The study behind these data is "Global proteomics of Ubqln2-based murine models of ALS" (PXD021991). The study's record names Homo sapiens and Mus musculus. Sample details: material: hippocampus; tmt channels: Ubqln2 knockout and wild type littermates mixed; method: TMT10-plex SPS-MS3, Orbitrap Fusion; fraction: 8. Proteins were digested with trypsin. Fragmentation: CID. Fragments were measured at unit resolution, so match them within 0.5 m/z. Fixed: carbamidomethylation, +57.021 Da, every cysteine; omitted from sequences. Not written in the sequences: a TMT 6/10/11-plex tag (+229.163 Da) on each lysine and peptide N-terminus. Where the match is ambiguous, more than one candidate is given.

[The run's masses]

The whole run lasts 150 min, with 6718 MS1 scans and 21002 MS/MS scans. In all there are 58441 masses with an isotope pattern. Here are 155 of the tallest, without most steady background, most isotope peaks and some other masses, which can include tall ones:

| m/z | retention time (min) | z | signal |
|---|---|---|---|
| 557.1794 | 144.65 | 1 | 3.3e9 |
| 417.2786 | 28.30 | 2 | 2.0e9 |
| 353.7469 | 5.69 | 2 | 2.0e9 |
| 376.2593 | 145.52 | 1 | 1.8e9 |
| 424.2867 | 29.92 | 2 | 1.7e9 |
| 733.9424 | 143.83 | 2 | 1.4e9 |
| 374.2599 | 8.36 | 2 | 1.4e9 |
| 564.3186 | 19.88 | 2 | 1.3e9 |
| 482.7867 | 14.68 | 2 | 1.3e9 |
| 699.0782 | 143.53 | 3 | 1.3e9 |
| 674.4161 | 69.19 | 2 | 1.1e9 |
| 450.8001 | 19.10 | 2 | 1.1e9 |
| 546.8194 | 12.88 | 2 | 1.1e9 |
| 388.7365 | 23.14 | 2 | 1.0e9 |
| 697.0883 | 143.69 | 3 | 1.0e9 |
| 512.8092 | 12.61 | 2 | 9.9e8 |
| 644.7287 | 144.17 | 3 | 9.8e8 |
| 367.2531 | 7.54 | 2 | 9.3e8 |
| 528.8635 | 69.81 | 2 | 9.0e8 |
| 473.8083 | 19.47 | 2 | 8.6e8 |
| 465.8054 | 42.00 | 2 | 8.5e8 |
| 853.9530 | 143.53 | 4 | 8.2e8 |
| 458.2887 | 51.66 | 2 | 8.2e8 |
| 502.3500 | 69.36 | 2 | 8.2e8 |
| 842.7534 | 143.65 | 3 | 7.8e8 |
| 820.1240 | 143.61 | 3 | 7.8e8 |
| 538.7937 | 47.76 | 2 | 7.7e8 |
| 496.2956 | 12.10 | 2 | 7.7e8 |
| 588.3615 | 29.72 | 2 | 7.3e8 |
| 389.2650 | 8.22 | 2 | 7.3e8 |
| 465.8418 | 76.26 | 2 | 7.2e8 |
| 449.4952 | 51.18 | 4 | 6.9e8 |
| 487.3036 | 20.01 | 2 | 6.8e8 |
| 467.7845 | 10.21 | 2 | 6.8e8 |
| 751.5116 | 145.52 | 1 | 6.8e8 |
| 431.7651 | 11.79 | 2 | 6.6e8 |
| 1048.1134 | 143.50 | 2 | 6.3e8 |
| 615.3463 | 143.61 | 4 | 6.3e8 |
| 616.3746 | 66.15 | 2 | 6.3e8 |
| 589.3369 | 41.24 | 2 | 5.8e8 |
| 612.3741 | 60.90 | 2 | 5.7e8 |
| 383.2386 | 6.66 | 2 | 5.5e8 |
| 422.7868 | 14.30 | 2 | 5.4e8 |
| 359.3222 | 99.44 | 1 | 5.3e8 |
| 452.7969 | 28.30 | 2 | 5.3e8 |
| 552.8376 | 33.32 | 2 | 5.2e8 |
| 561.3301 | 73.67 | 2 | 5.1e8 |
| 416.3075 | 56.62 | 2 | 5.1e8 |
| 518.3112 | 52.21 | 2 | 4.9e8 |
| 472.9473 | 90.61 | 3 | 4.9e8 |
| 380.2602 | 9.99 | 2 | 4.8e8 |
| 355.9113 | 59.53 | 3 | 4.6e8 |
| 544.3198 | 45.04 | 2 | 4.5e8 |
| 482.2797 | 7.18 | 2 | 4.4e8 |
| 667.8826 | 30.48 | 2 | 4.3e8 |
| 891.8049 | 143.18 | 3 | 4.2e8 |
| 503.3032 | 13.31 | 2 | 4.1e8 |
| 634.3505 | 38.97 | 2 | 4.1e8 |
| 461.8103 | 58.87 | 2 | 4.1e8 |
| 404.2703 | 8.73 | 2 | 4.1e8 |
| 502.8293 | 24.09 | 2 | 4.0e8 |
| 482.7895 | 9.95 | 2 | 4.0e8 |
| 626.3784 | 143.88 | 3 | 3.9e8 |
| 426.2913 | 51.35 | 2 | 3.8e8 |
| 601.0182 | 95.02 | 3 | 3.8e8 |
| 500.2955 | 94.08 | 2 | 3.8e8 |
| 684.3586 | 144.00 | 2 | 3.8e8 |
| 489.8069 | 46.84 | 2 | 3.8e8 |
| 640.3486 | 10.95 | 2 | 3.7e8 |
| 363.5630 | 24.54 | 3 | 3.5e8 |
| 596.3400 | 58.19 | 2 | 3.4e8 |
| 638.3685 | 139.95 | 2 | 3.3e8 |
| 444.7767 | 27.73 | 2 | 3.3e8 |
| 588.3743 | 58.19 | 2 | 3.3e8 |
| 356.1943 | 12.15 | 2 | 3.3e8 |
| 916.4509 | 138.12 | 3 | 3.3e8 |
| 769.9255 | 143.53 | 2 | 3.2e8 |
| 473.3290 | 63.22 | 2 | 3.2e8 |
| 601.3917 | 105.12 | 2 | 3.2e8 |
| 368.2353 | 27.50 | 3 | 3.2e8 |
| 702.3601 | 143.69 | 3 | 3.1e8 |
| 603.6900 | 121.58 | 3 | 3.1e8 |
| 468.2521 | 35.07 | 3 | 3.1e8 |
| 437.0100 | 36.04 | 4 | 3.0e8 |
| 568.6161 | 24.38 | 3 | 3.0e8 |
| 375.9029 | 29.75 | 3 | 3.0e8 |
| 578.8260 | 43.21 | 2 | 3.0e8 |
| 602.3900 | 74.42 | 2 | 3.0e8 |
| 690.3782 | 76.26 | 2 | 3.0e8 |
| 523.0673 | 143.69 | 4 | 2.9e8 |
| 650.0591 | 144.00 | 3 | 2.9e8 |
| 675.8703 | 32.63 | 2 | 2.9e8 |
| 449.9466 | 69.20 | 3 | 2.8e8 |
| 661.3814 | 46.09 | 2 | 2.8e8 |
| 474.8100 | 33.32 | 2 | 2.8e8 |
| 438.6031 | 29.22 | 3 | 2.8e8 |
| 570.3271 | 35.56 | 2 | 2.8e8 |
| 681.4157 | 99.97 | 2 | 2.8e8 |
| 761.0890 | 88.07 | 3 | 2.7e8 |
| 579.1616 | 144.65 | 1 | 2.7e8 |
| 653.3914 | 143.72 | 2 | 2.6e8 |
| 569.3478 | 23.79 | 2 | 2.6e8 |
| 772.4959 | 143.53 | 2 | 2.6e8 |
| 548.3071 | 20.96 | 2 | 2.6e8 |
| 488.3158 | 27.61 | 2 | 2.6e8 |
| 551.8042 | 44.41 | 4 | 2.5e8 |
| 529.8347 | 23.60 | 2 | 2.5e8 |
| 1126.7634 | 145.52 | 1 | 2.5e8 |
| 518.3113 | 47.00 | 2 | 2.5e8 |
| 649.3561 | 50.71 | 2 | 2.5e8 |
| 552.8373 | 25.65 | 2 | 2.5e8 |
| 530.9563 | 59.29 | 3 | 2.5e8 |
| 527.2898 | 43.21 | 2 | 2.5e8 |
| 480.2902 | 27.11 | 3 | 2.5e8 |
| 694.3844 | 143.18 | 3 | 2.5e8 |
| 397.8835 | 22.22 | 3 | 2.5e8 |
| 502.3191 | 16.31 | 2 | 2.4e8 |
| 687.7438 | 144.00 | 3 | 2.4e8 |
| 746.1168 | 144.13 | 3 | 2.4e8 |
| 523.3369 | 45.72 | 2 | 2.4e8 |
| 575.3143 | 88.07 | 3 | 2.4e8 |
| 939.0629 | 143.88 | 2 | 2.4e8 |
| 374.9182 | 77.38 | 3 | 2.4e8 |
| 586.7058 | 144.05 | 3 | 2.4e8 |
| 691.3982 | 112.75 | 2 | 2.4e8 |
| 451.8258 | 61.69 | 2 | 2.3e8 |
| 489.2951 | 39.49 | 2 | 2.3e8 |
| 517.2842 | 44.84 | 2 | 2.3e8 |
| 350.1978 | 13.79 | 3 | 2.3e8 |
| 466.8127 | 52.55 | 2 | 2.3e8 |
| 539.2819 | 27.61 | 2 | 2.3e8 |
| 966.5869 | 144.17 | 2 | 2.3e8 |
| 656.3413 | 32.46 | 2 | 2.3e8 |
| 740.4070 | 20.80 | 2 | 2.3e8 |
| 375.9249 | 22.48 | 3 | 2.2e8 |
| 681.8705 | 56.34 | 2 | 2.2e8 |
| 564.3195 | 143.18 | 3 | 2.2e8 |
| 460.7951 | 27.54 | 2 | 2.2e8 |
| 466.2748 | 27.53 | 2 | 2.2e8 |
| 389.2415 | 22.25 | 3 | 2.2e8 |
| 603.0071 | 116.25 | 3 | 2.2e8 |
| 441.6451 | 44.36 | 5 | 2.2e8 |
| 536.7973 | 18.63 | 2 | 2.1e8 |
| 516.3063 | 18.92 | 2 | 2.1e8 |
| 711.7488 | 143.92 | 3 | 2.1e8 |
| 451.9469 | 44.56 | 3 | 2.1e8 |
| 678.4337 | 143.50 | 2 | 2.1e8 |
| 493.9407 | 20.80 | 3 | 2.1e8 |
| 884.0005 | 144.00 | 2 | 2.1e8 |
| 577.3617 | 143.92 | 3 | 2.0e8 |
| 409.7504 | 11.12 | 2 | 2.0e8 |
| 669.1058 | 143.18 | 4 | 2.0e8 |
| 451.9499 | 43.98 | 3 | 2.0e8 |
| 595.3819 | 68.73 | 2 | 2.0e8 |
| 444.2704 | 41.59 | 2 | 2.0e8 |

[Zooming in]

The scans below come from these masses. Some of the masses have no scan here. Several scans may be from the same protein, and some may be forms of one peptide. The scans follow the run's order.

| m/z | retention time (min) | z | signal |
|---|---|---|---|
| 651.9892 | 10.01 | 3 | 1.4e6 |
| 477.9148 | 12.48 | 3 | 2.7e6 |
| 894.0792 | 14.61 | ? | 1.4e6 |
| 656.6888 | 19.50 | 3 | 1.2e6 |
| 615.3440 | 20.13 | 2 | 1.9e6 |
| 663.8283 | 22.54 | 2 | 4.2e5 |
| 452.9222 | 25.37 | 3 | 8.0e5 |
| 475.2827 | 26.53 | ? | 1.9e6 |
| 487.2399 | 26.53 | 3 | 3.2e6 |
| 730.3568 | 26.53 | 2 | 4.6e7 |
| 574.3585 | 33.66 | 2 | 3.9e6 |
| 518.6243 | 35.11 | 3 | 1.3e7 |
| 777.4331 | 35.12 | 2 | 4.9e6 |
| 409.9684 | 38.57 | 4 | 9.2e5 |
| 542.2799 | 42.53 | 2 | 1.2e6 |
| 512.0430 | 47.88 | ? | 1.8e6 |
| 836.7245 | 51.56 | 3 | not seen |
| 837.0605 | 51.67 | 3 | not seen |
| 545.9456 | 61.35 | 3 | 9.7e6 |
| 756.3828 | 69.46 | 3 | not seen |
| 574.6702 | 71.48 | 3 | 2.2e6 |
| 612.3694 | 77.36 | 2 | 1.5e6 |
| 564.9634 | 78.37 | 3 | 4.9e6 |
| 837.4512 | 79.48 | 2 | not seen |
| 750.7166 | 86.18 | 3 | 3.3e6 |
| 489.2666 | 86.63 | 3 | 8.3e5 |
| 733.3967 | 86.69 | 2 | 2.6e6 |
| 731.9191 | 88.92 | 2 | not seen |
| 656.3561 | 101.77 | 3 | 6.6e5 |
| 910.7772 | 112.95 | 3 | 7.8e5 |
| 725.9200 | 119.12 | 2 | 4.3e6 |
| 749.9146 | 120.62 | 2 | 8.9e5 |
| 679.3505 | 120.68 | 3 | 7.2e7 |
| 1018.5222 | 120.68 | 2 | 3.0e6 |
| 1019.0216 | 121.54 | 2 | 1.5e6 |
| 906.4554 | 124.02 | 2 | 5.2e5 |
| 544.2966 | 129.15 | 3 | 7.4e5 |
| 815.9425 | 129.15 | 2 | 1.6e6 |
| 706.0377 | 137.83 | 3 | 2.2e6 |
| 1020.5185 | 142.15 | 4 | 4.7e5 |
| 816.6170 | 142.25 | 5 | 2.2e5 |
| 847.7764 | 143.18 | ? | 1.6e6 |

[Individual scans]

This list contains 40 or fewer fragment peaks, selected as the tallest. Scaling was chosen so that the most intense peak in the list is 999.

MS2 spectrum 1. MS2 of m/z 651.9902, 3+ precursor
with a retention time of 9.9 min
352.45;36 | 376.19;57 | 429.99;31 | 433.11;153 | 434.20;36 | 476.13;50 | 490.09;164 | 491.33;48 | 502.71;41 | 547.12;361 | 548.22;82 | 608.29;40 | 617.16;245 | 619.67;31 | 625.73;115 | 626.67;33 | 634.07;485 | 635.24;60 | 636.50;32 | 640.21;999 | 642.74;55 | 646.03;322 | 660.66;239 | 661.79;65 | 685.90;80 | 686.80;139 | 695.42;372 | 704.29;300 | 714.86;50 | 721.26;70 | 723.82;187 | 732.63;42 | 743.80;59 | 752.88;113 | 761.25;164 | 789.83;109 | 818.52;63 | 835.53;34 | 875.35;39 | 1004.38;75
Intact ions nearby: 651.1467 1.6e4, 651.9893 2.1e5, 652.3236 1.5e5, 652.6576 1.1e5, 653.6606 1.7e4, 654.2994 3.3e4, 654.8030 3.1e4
Candidate sequences: {"ASSTQGGGEDNSSGGGK": "99%"}
Assignments: [(376.19, "y1"), (433.11, "y2"), (490.09, "y3"), (547.12, "y4"), (634.07, "y5"), (721.26, "y6"), (625.73, "y12++"), (875.35, "b8"), (1004.38, "b9"), (502.71, "b9++"), (660.66, "b12++"), (732.63, "b14++"), (789.83, "b16++"), (608.29, "b11-H2O++"), (695.42, "b13-H2O++"), (723.82, "b14-H2O++"), (704.29, "b5 or b13++"), (761.25, "b6 or b15++"), (646.03, "precursor-H2O+++"), (434.20, "y2 iso1"), (548.22, "y4 iso1"), (635.24, "y5 iso1")]

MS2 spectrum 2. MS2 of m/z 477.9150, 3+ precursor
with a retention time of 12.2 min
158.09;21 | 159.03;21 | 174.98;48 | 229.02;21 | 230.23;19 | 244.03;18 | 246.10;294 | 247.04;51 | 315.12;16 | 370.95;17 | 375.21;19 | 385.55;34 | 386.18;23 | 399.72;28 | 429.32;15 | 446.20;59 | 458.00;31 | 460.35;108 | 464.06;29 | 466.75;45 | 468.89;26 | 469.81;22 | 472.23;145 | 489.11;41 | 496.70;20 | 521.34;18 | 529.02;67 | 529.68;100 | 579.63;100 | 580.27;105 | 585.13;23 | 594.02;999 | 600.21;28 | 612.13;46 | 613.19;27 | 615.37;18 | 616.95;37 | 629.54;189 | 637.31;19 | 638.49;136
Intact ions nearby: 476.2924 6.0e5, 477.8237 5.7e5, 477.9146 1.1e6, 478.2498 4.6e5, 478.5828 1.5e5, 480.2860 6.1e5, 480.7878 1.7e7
Candidate sequences: {"REGGWQNEAR": "99%"}
Assignments: [(174.98, "y1"), (246.10, "y2"), (489.11, "y4"), (386.18, "b1"), (529.68, "b7++"), (594.02, "b8++"), (629.54, "b9++"), (229.02, "y2-NH3"), (600.21, "y5-NH3"), (159.03, "immonium W")]

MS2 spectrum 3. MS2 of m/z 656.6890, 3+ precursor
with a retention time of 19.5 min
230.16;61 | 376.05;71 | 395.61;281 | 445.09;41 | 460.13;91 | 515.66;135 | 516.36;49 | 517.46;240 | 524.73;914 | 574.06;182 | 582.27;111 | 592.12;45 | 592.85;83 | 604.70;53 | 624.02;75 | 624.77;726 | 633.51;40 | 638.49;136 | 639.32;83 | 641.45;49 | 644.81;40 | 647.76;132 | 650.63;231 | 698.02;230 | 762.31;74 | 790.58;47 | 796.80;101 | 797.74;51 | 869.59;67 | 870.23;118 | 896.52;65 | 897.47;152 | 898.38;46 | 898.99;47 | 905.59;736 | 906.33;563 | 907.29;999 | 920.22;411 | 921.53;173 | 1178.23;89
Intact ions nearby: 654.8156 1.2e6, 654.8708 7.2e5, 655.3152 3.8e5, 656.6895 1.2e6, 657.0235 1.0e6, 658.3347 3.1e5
Candidate sequences: {"SGAM(ox)VKMAAAGGGGGGGR via the M+2 peak": "95%", "SGAMVKM(ox)AAAGGGGGGGR via the M+2 peak": "5%"}
Same sequence; the site is what is uncertain.
Assignments (top candidate): [(460.13, "y6"), (517.46, "y7"), (574.06, "y8"), (638.49, "y13++"), (796.80, "y16++"), (445.09, "b3"), (592.12, "b4"), (524.73, "b6++"), (896.52, "b17++")]

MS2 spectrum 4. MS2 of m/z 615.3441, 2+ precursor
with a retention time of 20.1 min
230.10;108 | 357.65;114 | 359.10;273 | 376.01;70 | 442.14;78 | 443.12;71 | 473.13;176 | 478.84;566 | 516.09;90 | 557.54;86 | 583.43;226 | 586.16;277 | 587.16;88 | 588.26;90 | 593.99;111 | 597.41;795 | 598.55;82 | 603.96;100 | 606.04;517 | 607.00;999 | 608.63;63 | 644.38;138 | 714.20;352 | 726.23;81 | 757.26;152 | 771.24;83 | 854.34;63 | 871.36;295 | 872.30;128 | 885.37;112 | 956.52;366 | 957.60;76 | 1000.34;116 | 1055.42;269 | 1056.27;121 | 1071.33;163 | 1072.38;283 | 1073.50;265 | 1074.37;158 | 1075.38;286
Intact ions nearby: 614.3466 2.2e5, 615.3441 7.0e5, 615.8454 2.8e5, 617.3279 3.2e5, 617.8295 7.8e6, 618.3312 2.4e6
Candidate sequences: {"ENLQGNAVR": "99%"}
Assignments: [(230.10, "y4++"), (516.09, "y5"), (644.38, "y6"), (757.26, "y7"), (871.36, "y8"), (359.10, "b1"), (473.13, "b2"), (586.16, "b3"), (714.20, "b4"), (771.24, "b5"), (885.37, "b6"), (956.52, "b7"), (1055.42, "b8"), (442.14, "y4-NH3"), (854.34, "y8-NH3"), (606.04, "precursor-H2O++"), (587.16, "b3 iso1"), (872.30, "y8 iso1"), (957.60, "b7 iso1"), (1056.27, "b8 iso1")]

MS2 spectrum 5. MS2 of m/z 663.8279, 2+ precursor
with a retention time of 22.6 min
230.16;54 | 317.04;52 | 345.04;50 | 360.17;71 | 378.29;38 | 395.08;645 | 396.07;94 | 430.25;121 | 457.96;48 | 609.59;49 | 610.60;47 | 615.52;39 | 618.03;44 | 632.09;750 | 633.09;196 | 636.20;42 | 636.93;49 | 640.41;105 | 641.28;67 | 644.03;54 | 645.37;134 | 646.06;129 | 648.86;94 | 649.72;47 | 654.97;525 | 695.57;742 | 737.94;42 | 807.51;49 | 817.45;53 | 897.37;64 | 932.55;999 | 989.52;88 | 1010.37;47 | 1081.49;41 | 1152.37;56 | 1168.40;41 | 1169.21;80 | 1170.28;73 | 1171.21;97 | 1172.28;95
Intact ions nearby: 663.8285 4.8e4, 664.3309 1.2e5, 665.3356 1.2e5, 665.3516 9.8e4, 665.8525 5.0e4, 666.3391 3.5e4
Candidate sequences: {"SLSDGQDGYR": "99%"}
Assignments: [(395.08, "y3"), (695.57, "y6"), (897.37, "y8"), (1010.37, "y9"), (317.04, "b1"), (430.25, "b2"), (632.09, "b4"), (817.45, "b6"), (932.55, "b7"), (989.52, "b8"), (1152.37, "b9"), (378.29, "y3-NH3"), (654.97, "precursor-H2O++"), (396.07, "y3 iso1"), (633.09, "b4 iso1")]

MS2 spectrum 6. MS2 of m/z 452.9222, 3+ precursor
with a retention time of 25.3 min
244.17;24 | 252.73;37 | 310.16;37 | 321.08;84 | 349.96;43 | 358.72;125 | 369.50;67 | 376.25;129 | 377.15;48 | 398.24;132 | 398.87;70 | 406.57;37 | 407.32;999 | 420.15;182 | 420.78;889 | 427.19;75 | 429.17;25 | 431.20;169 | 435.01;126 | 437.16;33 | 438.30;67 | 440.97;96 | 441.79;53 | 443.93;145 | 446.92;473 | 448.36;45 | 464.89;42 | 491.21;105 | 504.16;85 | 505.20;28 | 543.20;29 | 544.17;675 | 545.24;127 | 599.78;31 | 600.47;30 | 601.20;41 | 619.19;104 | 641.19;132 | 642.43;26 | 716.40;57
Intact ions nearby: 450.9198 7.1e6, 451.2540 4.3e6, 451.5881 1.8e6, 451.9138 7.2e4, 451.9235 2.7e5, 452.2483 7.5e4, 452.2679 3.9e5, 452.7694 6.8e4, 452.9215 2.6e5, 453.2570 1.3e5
Candidate sequences: {"AGADPPDQK": "99%"}
Assignments: [(376.25, "y1"), (504.16, "y2"), (619.19, "y3"), (716.40, "y4"), (358.72, "y4++"), (407.32, "y5++"), (464.89, "y6++"), (429.17, "b3"), (544.17, "b4"), (641.19, "b5"), (321.08, "b5++"), (427.19, "b7++"), (601.20, "y3-H2O"), (398.24, "y5-H2O++"), (491.21, "b8++ or y7-H2O++"), (446.92, "precursor-H2O+++"), (505.20, "y2 iso1"), (545.24, "b4 iso1")]

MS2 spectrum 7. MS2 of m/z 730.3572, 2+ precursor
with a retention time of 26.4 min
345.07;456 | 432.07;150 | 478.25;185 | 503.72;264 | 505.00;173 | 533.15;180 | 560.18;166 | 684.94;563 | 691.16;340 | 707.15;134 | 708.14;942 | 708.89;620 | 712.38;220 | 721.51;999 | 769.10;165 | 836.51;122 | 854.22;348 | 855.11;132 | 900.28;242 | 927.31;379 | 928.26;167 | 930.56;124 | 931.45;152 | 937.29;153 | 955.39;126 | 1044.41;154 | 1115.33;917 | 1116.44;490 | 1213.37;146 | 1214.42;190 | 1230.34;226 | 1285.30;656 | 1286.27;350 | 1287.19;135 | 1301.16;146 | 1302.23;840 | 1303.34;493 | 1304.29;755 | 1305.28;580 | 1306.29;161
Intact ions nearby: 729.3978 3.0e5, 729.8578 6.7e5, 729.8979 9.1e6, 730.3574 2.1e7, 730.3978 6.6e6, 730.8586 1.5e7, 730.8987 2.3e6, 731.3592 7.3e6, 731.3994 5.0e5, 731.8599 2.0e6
Candidate sequences: {"DSTGTYTCVAR": "99%"}
Assignments: [(769.10, "y6"), (927.31, "y8"), (1115.33, "y10"), (432.07, "b2"), (533.15, "b3"), (691.16, "b5"), (854.22, "b6"), (955.39, "b7"), (1214.42, "b9"), (1285.30, "b10"), (937.29, "b7-H2O"), (345.07, "y3 or b1"), (505.00, "y4 or a3"), (721.51, "precursor-H2O++"), (855.11, "b6 iso1"), (928.26, "y8 iso1"), (1116.44, "y10 iso1"), (1286.27, "b10 iso1")]

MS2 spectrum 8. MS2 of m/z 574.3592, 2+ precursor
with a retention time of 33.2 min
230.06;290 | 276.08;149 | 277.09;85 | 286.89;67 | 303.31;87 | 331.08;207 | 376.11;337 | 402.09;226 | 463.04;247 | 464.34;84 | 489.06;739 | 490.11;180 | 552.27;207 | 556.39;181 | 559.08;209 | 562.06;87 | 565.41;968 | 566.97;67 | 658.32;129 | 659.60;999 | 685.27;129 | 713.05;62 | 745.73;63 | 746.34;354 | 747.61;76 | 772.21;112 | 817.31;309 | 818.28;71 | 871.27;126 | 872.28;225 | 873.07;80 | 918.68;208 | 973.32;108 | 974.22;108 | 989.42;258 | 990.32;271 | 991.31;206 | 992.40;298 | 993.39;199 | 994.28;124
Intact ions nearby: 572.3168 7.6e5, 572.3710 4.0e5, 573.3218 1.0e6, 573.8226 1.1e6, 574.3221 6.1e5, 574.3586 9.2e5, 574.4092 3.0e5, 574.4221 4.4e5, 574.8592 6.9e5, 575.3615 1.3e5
Candidate sequences: {"TASPVSK": "98%"}
Assignments: [(376.11, "y1"), (463.04, "y2"), (746.34, "y5"), (817.31, "y6"), (331.08, "b1"), (402.09, "b2"), (489.06, "b3"), (685.27, "b5"), (772.21, "b6"), (565.41, "precursor-H2O++"), (490.11, "b3 iso1"), (818.28, "y6 iso1")]

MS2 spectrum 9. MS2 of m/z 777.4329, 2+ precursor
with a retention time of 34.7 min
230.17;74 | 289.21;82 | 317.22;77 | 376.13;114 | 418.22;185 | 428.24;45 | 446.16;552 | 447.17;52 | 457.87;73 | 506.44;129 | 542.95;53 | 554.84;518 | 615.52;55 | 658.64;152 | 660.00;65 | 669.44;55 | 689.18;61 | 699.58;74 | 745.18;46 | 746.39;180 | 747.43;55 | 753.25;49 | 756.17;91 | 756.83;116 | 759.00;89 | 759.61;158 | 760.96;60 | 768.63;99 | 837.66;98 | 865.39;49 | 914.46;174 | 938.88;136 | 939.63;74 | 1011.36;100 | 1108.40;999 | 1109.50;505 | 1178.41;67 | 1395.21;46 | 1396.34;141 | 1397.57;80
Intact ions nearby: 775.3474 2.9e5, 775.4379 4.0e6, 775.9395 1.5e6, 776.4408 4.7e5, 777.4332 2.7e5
Candidate sequences: {"SEPPPAGPSEK": "99%"}
Assignments: [(376.13, "y1"), (689.18, "y4"), (746.39, "y5"), (914.46, "y7"), (457.87, "y7++"), (1011.36, "y8"), (506.44, "y8++"), (1108.40, "y9"), (554.84, "y9++"), (317.22, "b1"), (446.16, "b2"), (865.39, "b7"), (1178.41, "b10"), (428.24, "b2-H2O"), (289.21, "a1"), (418.22, "a2"), (768.63, "precursor-H2O++"), (447.17, "b2 iso1"), (747.43, "y5 iso1"), (1109.50, "y9 iso1")]

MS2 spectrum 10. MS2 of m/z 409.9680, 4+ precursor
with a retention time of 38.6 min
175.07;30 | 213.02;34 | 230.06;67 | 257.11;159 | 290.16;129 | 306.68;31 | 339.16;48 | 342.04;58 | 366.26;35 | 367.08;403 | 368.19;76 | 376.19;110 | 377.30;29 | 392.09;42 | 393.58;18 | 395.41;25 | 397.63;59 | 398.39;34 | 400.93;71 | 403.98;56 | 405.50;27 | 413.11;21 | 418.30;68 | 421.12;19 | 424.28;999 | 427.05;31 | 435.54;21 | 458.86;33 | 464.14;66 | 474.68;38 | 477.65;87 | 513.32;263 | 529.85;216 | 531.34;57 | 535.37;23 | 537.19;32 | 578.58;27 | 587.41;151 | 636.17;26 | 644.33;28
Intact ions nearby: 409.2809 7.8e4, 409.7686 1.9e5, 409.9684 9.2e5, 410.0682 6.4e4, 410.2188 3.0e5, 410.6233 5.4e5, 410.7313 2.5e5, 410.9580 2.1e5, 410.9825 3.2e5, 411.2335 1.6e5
Candidate sequences: {"HPDMDEAVHK": "99%"}
Assignments: [(376.19, "y1"), (257.11, "y2++"), (529.85, "y7++"), (587.41, "y8++"), (424.28, "y9+++"), (367.08, "b1"), (290.16, "b3++"), (413.11, "b5++"), (477.65, "b6++"), (339.16, "a1"), (513.32, "y2 or b7++"), (368.19, "b1 iso1"), (377.30, "y1 iso1")]

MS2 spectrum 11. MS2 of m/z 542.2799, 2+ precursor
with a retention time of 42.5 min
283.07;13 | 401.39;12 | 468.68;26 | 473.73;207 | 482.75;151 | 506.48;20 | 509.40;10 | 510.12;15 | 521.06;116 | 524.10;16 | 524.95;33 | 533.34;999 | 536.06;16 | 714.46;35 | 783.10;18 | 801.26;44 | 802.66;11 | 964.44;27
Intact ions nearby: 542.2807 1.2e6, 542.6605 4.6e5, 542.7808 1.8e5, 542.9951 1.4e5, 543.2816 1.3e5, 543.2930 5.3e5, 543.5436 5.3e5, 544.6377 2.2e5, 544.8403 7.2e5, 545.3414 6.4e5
Candidate sequences: {"EQLNSYT": "95%"}
Assignments: [(283.07, "y2"), (714.46, "b4"), (801.26, "b5"), (964.44, "b6"), (533.34, "precursor-H2O++")]

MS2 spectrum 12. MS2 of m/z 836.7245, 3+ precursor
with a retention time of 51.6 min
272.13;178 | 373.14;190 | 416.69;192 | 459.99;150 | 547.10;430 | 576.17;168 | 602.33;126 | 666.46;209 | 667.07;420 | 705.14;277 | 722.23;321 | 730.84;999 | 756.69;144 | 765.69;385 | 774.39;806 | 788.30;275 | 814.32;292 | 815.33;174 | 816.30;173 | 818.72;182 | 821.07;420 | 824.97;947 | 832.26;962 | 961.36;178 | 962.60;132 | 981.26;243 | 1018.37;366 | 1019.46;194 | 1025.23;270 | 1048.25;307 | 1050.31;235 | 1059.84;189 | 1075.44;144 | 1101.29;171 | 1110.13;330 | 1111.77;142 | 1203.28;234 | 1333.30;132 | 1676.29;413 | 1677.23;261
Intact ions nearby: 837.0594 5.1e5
Candidate sequences: {"AFQEQGQGQEQSEPGMSSTPR": "99%"}
Assignments: [(272.13, "y2"), (373.14, "y3"), (459.99, "y4"), (547.10, "y5"), (832.26, "y8"), (416.69, "y8++"), (961.36, "y9"), (1048.25, "y10"), (576.17, "b3"), (705.14, "b4"), (1018.37, "b7"), (1075.44, "b8"), (1203.28, "b9"), (602.33, "b9++"), (667.07, "b10++"), (730.84, "b11++"), (774.39, "b12++"), (981.26, "b16++"), (1025.23, "b17++"), (814.32, "y8-H2O"), (1110.13, "b19-H2O++"), (1059.84, "b18-H2O++ or b18-NH3++"), (815.33, "y8-H2O iso1"), (1019.46, "b7 iso1")]

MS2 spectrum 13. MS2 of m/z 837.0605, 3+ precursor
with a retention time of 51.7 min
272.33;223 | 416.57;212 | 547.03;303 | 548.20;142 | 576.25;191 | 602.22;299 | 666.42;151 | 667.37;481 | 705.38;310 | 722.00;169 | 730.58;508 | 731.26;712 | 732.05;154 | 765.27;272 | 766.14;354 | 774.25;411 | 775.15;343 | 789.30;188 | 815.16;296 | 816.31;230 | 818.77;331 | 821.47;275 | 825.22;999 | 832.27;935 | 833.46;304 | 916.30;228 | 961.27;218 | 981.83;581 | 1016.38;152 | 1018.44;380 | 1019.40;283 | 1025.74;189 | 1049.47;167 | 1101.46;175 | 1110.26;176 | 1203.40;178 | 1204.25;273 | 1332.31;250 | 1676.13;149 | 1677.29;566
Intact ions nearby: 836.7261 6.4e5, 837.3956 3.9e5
Candidate sequences: {"AFQEQGQGQEQSEPGMSSTPR via the M+1 peak": "98%"}
Assignments: [(272.33, "y2"), (547.03, "y5"), (832.27, "y8"), (416.57, "y8++"), (961.27, "y9"), (576.25, "b3"), (705.38, "b4"), (1018.44, "b7"), (1203.40, "b9"), (602.22, "b9++"), (731.26, "b11++"), (774.25, "b12++"), (916.30, "b15++"), (981.83, "b16++"), (722.00, "b11-H2O++"), (765.27, "b12-H2O++"), (1110.26, "b19-H2O++"), (815.16, "y8-NH3 or b5-H2O"), (1016.38, "b17-H2O++ or b17-NH3++"), (1019.40, "b7 iso1")]

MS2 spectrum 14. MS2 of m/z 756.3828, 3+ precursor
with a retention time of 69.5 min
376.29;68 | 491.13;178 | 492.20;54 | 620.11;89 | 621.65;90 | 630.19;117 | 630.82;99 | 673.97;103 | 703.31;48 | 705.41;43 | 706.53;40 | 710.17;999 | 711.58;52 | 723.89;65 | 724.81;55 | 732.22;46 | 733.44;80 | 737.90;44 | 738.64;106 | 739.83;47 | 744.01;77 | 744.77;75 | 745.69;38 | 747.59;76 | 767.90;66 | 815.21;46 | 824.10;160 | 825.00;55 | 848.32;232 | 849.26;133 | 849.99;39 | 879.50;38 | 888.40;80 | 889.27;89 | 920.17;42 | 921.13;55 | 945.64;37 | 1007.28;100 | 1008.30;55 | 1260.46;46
Candidate sequences: {"M(ox)QAESQSPTNVDLEDK via the M+1 peak": "99%"}
Assignments: [(376.29, "y1"), (491.13, "y2"), (620.11, "y3"), (733.44, "y4"), (848.32, "y5"), (630.19, "y9++"), (673.97, "y10++"), (737.90, "y11++"), (705.41, "b4"), (920.17, "b6"), (1007.28, "b7"), (710.17, "b11++"), (824.10, "b13++"), (888.40, "b14++"), (879.50, "b14-H2O++"), (621.65, "y9-NH3++ or y9-H2O++"), (492.20, "y2 iso1"), (849.26, "y5 iso1"), (1008.30, "b7 iso1")]

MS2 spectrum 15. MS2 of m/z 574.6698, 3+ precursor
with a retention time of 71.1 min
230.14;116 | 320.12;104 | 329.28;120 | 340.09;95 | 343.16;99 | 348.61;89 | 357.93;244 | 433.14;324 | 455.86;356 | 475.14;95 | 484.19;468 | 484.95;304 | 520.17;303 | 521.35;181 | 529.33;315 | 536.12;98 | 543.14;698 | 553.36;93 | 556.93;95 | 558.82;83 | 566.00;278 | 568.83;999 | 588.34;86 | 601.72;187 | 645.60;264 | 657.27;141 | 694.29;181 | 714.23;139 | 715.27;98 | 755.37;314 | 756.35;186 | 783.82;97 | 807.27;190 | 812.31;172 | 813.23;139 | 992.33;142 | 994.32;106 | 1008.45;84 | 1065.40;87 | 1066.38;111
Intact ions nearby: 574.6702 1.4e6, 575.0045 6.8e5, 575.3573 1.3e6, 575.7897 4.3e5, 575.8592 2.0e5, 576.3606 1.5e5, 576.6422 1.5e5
Candidate sequences: {"SVLPEGPVGHSGK": "99%"}
Assignments: [(433.14, "y2"), (520.17, "y3"), (657.27, "y4"), (329.28, "y4++"), (714.23, "y5"), (455.86, "y7++"), (484.19, "y8++"), (529.33, "b3"), (755.37, "b5"), (812.31, "b6"), (1008.45, "b8"), (1065.40, "b9"), (601.72, "b10++"), (475.14, "y8-H2O++"), (588.34, "y10-H2O++"), (694.29, "y12-H2O++"), (568.83, "precursor-H2O+++"), (756.35, "b5 iso1")]

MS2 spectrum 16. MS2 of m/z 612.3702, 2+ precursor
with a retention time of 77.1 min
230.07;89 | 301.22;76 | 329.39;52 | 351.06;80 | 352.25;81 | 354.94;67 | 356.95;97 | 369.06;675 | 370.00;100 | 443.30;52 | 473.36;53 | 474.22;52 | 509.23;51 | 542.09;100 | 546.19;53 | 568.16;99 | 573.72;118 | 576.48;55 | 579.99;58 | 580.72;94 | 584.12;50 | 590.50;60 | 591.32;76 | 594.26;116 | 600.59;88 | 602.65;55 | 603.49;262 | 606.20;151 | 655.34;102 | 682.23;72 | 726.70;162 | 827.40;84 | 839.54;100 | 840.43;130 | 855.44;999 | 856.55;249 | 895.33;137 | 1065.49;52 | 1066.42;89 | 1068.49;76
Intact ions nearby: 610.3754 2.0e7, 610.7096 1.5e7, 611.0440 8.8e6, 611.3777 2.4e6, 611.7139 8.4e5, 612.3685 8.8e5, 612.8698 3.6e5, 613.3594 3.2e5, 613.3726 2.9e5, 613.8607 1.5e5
Candidate sequences: {"VNVLAEPPR": "99%"}
Assignments: [(369.06, "y3"), (682.23, "y6"), (895.33, "y8"), (443.30, "b2"), (542.09, "b3"), (655.34, "b4"), (855.44, "b6"), (351.06, "y3-H2O"), (301.22, "a1"), (827.40, "a6"), (603.49, "precursor-H2O++"), (370.00, "y3 iso1"), (856.55, "b6 iso1")]

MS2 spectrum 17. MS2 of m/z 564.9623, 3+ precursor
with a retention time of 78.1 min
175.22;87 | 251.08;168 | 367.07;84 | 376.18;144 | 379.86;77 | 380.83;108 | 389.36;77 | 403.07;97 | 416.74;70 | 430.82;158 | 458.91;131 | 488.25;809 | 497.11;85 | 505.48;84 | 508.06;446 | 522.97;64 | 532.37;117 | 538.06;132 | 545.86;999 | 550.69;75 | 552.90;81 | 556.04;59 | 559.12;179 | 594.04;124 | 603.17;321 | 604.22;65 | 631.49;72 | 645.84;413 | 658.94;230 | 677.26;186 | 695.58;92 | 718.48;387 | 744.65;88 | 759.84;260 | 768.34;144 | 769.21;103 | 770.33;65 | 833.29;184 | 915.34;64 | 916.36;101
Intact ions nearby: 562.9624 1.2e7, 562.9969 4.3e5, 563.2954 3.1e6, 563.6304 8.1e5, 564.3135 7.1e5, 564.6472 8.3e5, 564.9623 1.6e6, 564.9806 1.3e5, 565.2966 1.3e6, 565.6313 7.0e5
Candidate sequences: {"RDFLVDDAEVER": "99%"}
Assignments: [(175.22, "y1"), (403.07, "y3"), (532.37, "y4"), (603.17, "y5"), (718.48, "y6"), (833.29, "y7"), (251.08, "b2++"), (430.82, "b5++"), (488.25, "b6++"), (545.86, "b7++"), (645.84, "b9++"), (695.58, "b10++"), (759.84, "b11++"), (915.34, "y8-NH3"), (559.12, "precursor-H2O+++"), (604.22, "y5 iso1")]

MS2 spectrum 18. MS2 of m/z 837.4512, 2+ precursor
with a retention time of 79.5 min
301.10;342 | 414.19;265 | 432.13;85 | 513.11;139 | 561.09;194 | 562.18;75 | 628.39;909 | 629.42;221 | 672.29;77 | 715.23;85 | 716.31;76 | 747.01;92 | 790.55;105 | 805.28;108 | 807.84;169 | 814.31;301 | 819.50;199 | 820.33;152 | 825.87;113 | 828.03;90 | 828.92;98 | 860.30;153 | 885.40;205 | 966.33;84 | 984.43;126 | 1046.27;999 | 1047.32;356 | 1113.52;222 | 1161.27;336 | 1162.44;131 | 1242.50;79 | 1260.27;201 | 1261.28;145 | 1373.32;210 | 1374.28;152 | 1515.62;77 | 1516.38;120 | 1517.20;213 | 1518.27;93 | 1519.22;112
Candidate sequences: {"AIVDSVAVEEQER": "99%"}
Assignments: [(432.13, "y3"), (561.09, "y4"), (860.30, "y7"), (1046.27, "y9"), (1161.27, "y10"), (1260.27, "y11"), (1373.32, "y12"), (301.10, "b1"), (414.19, "b2"), (513.11, "b3"), (628.39, "b4"), (715.23, "b5"), (814.31, "b6"), (885.40, "b7"), (984.43, "b8"), (1113.52, "b9"), (672.29, "y5-H2O"), (966.33, "b8-H2O"), (562.18, "y4 iso1"), (629.42, "b4 iso1"), (1047.32, "y9 iso1"), (1162.44, "y10 iso1"), (1261.28, "y11 iso1"), (1374.28, "y12 iso1")]

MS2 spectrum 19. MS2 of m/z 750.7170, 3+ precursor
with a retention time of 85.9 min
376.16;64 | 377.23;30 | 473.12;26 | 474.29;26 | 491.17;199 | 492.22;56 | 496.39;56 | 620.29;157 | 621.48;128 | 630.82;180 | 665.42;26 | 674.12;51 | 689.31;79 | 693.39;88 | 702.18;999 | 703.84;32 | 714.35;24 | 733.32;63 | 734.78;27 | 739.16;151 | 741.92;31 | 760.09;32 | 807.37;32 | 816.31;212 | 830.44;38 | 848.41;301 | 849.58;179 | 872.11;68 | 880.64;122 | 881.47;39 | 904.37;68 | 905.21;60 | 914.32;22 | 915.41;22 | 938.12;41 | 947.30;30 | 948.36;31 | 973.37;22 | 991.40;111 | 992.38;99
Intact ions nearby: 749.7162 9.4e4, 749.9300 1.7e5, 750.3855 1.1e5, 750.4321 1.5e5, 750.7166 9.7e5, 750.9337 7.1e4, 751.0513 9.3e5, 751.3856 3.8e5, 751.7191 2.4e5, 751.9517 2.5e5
Candidate sequences: {"MQAESQSPTNVDLEDK": "99%"}
Assignments: [(376.16, "y1"), (491.17, "y2"), (620.29, "y3"), (733.32, "y4"), (848.41, "y5"), (630.82, "y9++"), (689.31, "b4"), (904.37, "b6"), (991.40, "b7"), (702.18, "b11++"), (816.31, "b13++"), (880.64, "b14++"), (830.44, "y5-H2O"), (973.37, "b7-H2O"), (492.22, "y2 iso1"), (849.58, "y5 iso1")]

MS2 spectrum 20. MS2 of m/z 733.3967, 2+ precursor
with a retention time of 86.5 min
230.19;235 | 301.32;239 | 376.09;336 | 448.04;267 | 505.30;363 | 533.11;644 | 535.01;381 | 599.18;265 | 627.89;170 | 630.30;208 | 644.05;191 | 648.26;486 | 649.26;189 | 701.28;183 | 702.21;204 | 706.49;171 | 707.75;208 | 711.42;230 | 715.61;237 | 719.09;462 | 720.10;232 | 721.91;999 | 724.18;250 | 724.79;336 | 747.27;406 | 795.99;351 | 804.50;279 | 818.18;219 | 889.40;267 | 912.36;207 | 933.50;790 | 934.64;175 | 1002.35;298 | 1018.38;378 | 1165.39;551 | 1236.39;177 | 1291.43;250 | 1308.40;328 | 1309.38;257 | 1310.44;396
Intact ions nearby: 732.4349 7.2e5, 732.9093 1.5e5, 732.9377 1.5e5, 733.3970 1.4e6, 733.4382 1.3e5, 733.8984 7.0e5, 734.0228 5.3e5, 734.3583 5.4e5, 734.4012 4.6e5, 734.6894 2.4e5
Candidate sequences: {"AFSLVGETQER": "99%"}
Assignments: [(533.11, "y4"), (719.09, "y6"), (818.18, "y7"), (1018.38, "y9"), (1165.39, "y10"), (301.32, "b1"), (448.04, "b2"), (535.01, "b3"), (648.26, "b4"), (747.27, "b5"), (804.50, "b6"), (933.50, "b7"), (1291.43, "b10"), (644.05, "y5-H2O"), (701.28, "y6-H2O"), (702.21, "y6-NH3"), (630.30, "b4-H2O"), (724.18, "precursor-H2O++"), (649.26, "b4 iso1"), (720.10, "y6 iso1"), (934.64, "b7 iso1")]

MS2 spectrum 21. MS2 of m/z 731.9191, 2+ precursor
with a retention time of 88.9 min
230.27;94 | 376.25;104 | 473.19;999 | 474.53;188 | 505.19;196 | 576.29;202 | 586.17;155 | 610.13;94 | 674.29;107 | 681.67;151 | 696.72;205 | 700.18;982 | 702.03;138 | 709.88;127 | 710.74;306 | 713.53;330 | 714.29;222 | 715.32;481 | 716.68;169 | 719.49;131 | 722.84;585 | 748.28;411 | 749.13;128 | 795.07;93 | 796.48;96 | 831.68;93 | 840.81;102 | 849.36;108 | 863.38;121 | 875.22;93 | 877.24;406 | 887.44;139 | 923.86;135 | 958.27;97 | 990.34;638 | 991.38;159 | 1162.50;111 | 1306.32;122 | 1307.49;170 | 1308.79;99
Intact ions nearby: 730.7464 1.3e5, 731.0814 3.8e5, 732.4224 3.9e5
Candidate sequences: {"AGFAGDQ(deam)IPK": "98%"}
Assignments: [(376.25, "y1"), (473.19, "y2"), (586.17, "y3"), (715.32, "y4"), (887.44, "y6"), (958.27, "y7"), (1162.50, "y9"), (505.19, "b3"), (576.29, "b4"), (748.28, "b6"), (877.24, "b7"), (990.34, "b8"), (849.36, "a7"), (722.84, "precursor-H2O++"), (749.13, "b6 iso1"), (991.38, "b8 iso1")]

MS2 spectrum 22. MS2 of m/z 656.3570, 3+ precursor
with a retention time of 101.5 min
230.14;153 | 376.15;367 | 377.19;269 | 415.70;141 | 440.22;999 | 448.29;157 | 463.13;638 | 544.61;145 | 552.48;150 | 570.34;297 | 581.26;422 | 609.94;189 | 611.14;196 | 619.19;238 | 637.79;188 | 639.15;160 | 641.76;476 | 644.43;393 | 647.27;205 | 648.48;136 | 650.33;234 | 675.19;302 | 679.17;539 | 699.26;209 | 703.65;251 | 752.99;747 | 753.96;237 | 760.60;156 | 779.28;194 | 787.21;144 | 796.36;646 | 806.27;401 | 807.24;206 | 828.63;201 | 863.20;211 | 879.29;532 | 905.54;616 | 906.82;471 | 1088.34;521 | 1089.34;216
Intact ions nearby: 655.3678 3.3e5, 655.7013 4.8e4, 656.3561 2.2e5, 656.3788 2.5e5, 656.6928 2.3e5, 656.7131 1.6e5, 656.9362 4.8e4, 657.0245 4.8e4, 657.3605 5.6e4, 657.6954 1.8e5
Candidate sequences: {"MNM(ox)LAGPQPYGVSK": "80%", "M(ox)NMLAGPQPYGVSK": "10%"}
Same sequence; the site is what is uncertain.
Assignments (top candidate): [(376.15, "y1"), (463.13, "y2"), (619.19, "y4"), (879.29, "y6"), (440.22, "y6++"), (552.48, "y8++"), (581.26, "y9++"), (806.27, "b5"), (863.20, "b6"), (1088.34, "b8"), (544.61, "b8++"), (675.19, "b10++"), (703.65, "b11++"), (752.99, "b12++"), (796.36, "b13++"), (787.21, "b13-H2O++"), (650.33, "precursor-H2O+++"), (807.24, "b5 iso1"), (1089.34, "b8 iso1")]

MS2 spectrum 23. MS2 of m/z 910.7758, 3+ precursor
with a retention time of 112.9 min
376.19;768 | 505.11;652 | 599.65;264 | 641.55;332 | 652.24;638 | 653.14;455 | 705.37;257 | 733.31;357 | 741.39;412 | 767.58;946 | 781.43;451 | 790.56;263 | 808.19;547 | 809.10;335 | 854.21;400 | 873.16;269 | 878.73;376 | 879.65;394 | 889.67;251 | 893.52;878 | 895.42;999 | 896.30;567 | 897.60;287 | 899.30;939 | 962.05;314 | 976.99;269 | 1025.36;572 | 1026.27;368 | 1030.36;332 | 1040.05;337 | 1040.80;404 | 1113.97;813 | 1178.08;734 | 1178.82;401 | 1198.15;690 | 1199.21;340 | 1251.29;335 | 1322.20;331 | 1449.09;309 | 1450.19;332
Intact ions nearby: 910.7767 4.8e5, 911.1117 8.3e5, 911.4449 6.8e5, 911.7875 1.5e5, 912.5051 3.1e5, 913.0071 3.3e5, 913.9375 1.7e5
Candidate sequences: {"SLSSGFSPEEAQQQDEEFEK": "90%"}
Assignments: [(376.19, "y1"), (505.11, "y2"), (652.24, "y3"), (781.43, "y4"), (1025.36, "y6"), (705.37, "y9++"), (962.05, "y14++"), (808.19, "b6"), (895.42, "b7"), (1040.05, "b17++"), (1113.97, "b18++"), (1178.08, "b19++"), (809.10, "b6 iso1"), (896.30, "b7 iso1"), (1026.27, "y6 iso1")]

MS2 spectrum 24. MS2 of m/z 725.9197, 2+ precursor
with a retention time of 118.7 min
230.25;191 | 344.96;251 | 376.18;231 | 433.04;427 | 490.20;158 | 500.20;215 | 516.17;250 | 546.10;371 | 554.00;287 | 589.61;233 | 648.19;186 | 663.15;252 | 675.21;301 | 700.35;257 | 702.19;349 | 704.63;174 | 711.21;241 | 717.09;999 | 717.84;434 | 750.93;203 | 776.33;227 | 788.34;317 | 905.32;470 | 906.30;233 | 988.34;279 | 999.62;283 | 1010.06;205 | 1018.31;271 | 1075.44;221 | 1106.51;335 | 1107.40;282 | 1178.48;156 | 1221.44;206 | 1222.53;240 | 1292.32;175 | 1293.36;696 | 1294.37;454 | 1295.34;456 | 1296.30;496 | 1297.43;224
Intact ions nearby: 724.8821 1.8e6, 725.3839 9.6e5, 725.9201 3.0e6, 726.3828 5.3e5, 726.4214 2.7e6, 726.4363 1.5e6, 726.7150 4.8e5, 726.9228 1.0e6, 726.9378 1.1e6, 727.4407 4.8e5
Candidate sequences: {"DGNFLELGK": "99%"}
Assignments: [(376.18, "y1"), (433.04, "y2"), (546.10, "y3"), (675.21, "y4"), (788.34, "y5"), (1106.51, "y8"), (344.96, "b1"), (516.17, "b3"), (663.15, "b4"), (776.33, "b5"), (905.32, "b6"), (1018.31, "b7"), (1075.44, "b8"), (717.09, "precursor-H2O++"), (717.84, "precursor-NH3++"), (906.30, "b6 iso1"), (1107.40, "y8 iso1")]

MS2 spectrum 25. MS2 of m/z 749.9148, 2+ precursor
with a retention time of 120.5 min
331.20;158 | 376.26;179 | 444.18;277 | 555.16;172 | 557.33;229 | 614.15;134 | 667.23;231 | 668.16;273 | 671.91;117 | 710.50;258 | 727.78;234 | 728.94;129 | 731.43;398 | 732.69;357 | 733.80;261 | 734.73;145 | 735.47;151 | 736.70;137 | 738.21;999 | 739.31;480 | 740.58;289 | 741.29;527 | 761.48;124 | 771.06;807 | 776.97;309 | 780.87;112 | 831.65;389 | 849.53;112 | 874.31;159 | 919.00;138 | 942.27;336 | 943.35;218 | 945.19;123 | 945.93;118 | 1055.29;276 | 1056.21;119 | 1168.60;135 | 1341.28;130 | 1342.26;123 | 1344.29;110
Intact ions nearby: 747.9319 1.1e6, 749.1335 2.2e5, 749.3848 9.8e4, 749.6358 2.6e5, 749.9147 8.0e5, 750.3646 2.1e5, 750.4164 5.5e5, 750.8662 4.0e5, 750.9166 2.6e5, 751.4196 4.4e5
Candidate sequences: {"TIIGFSNFSQR": "99%"}
Assignments: [(738.21, "y6"), (942.27, "y8"), (1055.29, "y9"), (1168.60, "y10"), (331.20, "b1"), (444.18, "b2"), (557.33, "b3"), (614.15, "b4"), (761.48, "b5"), (739.31, "y6 iso1"), (943.35, "y8 iso1"), (1056.21, "y9 iso1")]

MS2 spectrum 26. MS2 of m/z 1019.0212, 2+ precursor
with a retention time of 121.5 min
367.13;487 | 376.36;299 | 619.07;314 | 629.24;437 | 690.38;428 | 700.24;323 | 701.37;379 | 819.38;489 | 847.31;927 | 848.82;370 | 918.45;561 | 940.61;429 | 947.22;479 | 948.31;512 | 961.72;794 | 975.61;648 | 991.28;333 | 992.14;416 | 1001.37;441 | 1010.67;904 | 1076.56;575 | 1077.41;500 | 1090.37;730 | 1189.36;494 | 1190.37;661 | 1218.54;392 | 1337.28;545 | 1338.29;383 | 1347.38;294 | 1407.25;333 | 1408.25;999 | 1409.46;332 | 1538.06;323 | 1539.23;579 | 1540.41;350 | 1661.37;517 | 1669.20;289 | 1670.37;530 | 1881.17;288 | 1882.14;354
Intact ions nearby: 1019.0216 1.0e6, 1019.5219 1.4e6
Candidate sequences: {"HMMAFIEQEANEK via the M+1 peak": "85%", "HMMAFIEQ(deam)EANEK": "10%"}
The extra dalton could be deamidation or an isotope peak.
Assignments (top candidate): [(376.36, "y1"), (690.38, "y4"), (819.38, "y5"), (1076.56, "y7"), (367.13, "b1"), (629.24, "b3"), (700.24, "b4"), (847.31, "b5"), (1077.41, "y7 iso1")]

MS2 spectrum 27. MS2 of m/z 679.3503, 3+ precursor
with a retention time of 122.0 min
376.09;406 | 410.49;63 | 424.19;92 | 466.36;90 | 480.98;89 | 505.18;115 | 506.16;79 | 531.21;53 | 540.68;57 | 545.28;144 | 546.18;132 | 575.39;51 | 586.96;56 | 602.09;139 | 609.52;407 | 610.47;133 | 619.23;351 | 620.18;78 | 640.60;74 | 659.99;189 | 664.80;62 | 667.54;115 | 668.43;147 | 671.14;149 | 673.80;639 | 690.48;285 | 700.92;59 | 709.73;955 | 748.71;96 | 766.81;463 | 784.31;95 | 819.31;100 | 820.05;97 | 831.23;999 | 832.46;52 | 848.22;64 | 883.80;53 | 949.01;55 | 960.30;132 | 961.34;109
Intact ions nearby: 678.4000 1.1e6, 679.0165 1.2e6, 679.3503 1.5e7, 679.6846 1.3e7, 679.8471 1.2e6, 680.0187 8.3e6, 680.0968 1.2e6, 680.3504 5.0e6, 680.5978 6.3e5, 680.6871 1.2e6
Candidate sequences: {"HMMAFIEQEANEK": "99%"}
Assignments: [(376.09, "y1"), (505.18, "y2"), (619.23, "y3"), (819.31, "y5"), (424.19, "b5++"), (960.30, "b6"), (480.98, "b6++"), (545.28, "b7++"), (609.52, "b8++"), (673.80, "b9++"), (709.73, "b10++"), (766.81, "b11++"), (831.23, "b12++"), (664.80, "b9-H2O++"), (620.18, "y3 iso1")]

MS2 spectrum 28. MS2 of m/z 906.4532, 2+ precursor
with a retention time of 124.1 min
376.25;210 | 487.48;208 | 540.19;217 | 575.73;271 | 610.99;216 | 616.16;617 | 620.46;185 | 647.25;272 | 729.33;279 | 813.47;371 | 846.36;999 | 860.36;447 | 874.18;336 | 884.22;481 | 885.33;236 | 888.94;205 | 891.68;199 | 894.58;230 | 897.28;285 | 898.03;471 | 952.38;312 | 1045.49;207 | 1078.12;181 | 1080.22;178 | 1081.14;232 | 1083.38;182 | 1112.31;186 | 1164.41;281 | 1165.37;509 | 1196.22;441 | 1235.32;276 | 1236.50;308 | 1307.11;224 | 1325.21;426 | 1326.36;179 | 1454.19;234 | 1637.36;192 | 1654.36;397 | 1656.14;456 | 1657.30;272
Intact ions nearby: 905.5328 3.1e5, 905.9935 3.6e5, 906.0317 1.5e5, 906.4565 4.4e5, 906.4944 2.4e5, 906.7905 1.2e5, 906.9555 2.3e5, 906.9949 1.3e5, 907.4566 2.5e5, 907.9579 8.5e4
Candidate sequences: {"QEELMGQVNTFMR": "99%"}
Assignments: [(952.38, "y8"), (1083.38, "y9"), (1196.22, "y10"), (1325.21, "y11"), (616.16, "b3"), (729.33, "b4"), (860.36, "b5"), (1045.49, "b7"), (897.28, "precursor-H2O++"), (1326.36, "y11 iso1")]

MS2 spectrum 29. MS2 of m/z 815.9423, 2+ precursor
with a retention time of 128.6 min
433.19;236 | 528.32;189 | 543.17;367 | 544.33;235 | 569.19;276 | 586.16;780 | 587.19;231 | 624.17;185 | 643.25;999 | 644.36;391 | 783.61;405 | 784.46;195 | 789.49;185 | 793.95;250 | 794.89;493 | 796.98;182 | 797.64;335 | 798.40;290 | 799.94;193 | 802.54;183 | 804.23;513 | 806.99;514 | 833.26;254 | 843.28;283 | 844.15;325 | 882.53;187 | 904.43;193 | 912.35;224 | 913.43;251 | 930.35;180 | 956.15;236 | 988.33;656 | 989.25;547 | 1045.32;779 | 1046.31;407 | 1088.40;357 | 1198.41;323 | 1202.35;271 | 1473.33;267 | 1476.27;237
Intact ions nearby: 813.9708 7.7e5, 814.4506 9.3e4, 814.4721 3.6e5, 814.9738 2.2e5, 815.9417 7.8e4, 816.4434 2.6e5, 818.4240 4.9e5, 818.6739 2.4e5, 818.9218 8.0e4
Candidate sequences: {"AGAVDWTDQLGLR": "99%"}
Assignments: [(586.16, "y5"), (988.33, "y8"), (1202.35, "y10"), (528.32, "b4"), (643.25, "b5"), (930.35, "b7"), (1045.32, "b8"), (569.19, "y5-NH3"), (912.35, "b7-H2O"), (806.99, "precursor-H2O++"), (587.19, "y5 iso1"), (644.36, "b5 iso1"), (1046.31, "b8 iso1")]

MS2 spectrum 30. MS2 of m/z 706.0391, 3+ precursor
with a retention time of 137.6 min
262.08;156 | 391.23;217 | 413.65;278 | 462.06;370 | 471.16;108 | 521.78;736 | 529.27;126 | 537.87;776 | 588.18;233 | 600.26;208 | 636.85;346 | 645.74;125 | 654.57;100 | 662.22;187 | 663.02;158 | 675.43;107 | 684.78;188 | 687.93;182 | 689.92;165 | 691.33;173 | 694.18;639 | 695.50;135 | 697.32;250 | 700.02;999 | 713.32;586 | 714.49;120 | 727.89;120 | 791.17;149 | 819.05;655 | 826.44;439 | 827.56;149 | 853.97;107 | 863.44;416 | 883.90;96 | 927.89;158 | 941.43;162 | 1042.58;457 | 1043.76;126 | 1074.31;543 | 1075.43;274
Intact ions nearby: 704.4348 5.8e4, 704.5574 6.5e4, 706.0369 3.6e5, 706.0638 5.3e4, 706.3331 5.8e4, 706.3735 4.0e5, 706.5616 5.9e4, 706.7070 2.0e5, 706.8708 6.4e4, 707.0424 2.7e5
Candidate sequences: {"ADLALIDTPDAESIAESR": "99%"}
Assignments: [(262.08, "y2"), (391.23, "y3"), (462.06, "y4"), (662.22, "y6"), (791.17, "y7"), (1074.31, "y10"), (537.87, "y10++"), (588.18, "y11++"), (645.74, "y12++"), (529.27, "b3"), (600.26, "b4"), (713.32, "b5"), (826.44, "b6"), (413.65, "b6++"), (941.43, "b7"), (471.16, "b7++"), (1042.58, "b8"), (521.78, "b8++"), (727.89, "b12++"), (863.44, "b15++"), (927.89, "b16++"), (636.85, "y12-H2O++"), (819.05, "b14-H2O++"), (700.02, "precursor-H2O+++"), (714.49, "b5 iso1"), (827.56, "b6 iso1"), (1043.76, "b8 iso1"), (1075.43, "y10 iso1")]

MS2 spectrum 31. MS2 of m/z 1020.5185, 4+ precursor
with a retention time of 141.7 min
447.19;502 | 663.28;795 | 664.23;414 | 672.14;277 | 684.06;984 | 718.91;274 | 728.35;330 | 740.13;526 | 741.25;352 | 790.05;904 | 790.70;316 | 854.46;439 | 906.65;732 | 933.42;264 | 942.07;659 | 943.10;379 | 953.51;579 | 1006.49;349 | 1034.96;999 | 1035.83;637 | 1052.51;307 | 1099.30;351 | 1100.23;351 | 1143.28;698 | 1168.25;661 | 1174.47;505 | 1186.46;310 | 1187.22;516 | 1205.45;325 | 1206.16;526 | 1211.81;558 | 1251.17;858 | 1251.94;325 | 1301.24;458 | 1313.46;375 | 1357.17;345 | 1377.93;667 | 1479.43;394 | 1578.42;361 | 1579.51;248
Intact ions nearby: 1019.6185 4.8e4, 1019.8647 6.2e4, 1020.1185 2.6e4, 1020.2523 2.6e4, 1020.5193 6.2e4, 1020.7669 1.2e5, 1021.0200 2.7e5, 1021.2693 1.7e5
Candidate sequences: {"LASGNPAIVQDAIVESSEGEATQQEPEHGEDTIAK": "99%"}
Assignments: [(447.19, "y2"), (663.28, "y10++"), (1034.96, "y17++"), (1143.28, "y19++"), (1186.46, "y20++"), (1251.17, "y21++"), (1357.17, "y23++"), (1174.47, "y31+++"), (672.14, "b5"), (953.51, "b8"), (1052.51, "b9"), (1479.43, "b13"), (1313.46, "b24++"), (1377.93, "b25++"), (718.91, "y11-H2O++"), (1006.49, "y16++ or b18++"), (1099.30, "y8 or y18++")]

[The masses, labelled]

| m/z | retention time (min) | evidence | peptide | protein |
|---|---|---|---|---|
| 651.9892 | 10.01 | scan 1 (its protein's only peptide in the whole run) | ASSTQGGGEDNSSGGGK | Rai1 (rests on one peptide) |
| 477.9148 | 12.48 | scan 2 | REGGWQNEAR | Shank1 |
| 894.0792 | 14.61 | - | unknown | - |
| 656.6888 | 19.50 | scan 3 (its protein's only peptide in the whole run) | SGAM(ox)VKMAAAGGGGGGGR via the M+2 peak (site uncertain) | HNRNPL (rests on one peptide) |
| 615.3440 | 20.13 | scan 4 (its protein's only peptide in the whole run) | ENLQGNAVR | Etnppl (rests on one peptide) |
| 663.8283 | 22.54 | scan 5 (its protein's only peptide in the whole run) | SLSDGQDGYR | Sema4g (rests on one peptide) |
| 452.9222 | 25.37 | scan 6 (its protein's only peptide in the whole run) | AGADPPDQK | Tmem178a (rests on one peptide) |
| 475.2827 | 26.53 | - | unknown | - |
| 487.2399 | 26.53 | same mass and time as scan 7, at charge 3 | DSTGTYTCVAR | Nrcam |
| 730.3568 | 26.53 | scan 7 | DSTGTYTCVAR | Nrcam |
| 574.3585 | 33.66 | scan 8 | TASPVSK | Psd3 (or a close relative) |
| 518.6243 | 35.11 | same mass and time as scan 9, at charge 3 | SEPPPAGPSEK | Shank1 |
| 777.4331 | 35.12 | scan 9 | SEPPPAGPSEK | Shank1 |
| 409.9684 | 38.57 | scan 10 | HPDMDEAVHK | Shank1 |
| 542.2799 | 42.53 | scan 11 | EQLNSYT | Gpm6b |
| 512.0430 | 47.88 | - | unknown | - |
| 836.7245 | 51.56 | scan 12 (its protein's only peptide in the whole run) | AFQEQGQGQEQSEPGMSSTPR | Ssh3 (rests on one peptide) |
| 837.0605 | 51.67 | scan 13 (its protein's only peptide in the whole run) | AFQEQGQGQEQSEPGMSSTPR via the M+1 peak | Ssh3 (rests on one peptide) |
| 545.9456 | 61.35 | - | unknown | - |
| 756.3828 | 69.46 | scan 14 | M(ox)QAESQSPTNVDLEDK via the M+1 peak | Tnks1bp1 |
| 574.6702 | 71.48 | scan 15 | SVLPEGPVGHSGK | Mpdz |
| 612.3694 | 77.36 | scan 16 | VNVLAEPPR | Nrcam |
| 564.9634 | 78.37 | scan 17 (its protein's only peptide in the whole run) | RDFLVDDAEVER | Bmerb1 (rests on one peptide) |
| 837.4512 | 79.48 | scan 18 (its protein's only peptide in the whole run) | AIVDSVAVEEQER | Efr3b (rests on one peptide) |
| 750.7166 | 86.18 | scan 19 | MQAESQSPTNVDLEDK | Tnks1bp1 |
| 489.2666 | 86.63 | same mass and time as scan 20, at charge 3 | AFSLVGETQER | Psd3 |
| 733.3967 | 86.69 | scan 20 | AFSLVGETQER | Psd3 |
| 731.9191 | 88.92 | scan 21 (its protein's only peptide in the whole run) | AGFAGDQ(deam)IPK | Actr1b (or a close relative) (rests on one peptide) |
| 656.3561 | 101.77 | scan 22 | MNM(ox)LAGPQPYGVSK (site uncertain) | Tnks1bp1 |
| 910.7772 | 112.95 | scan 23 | SLSSGFSPEEAQQQDEEFEK | Tnks1bp1 |
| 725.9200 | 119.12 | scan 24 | DGNFLELGK | Cacna2d3 |
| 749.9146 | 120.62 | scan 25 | TIIGFSNFSQR | Nhsl2 |
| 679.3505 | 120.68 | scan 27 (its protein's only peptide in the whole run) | HMMAFIEQEANEK | Atp6v1e1 (or a close relative) (rests on one peptide) |
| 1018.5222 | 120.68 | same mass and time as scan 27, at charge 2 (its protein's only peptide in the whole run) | HMMAFIEQEANEK | Atp6v1e1 (or a close relative) (rests on one peptide) |
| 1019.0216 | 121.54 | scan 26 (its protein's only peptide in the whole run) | HMMAFIEQEANEK via the M+1 peak | Atp6v1e1 (or a close relative) (rests on one peptide) |
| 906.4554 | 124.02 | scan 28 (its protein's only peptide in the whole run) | QEELMGQVNTFMR | Dguok (rests on one peptide) |
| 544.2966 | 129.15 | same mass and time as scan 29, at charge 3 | AGAVDWTDQLGLR | Tnks1bp1 |
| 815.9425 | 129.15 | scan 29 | AGAVDWTDQLGLR | Tnks1bp1 |
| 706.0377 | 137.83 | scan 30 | ADLALIDTPDAESIAESR | Mpdz |
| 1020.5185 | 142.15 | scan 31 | LASGNPAIVQDAIVESSEGEATQQEPEHGEDTIAK | Wdfy3 |
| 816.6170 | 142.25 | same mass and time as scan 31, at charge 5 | LASGNPAIVQDAIVESSEGEATQQEPEHGEDTIAK | Wdfy3 |
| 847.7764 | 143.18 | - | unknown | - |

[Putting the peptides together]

- Scans 2, 9 and 10: 3 peptides of SH3 and multiple ankyrin repeat domains protein 1 (Shank1, D3YZU1). These scans cover residues 759-768, 1147-1157 and 1246-1255 of its 2167 residues.
- Scans 7 and 16: 2 peptides of Neuronal cell adhesion molecule (Nrcam, Q810U4). These scans cover residues 441-449 and 512-522 of its 1256 residues.
- Scans 8 and 20: 2 peptides of PH and SEC7 domain-containing protein 3 (Psd3, Q2PFD7). These scans cover residues 314-320 and 631-641 of its 1037 residues. 1 of the peptides could also come from a close relative.
- Scans 14, 19, 22, 23 and 29: 4 peptides of 182 kDa tankyrase-1-binding protein (Tnks1bp1, P58871). These scans cover residues 81-94, 974-993, 1057-1072 and 1149-1161 of its 1720 residues.
- Scans 15 and 30: 2 peptides of Multiple PDZ domain protein (Mpdz, Q8VBX6). These scans cover residues 573-585 and 816-833 of its 2055 residues.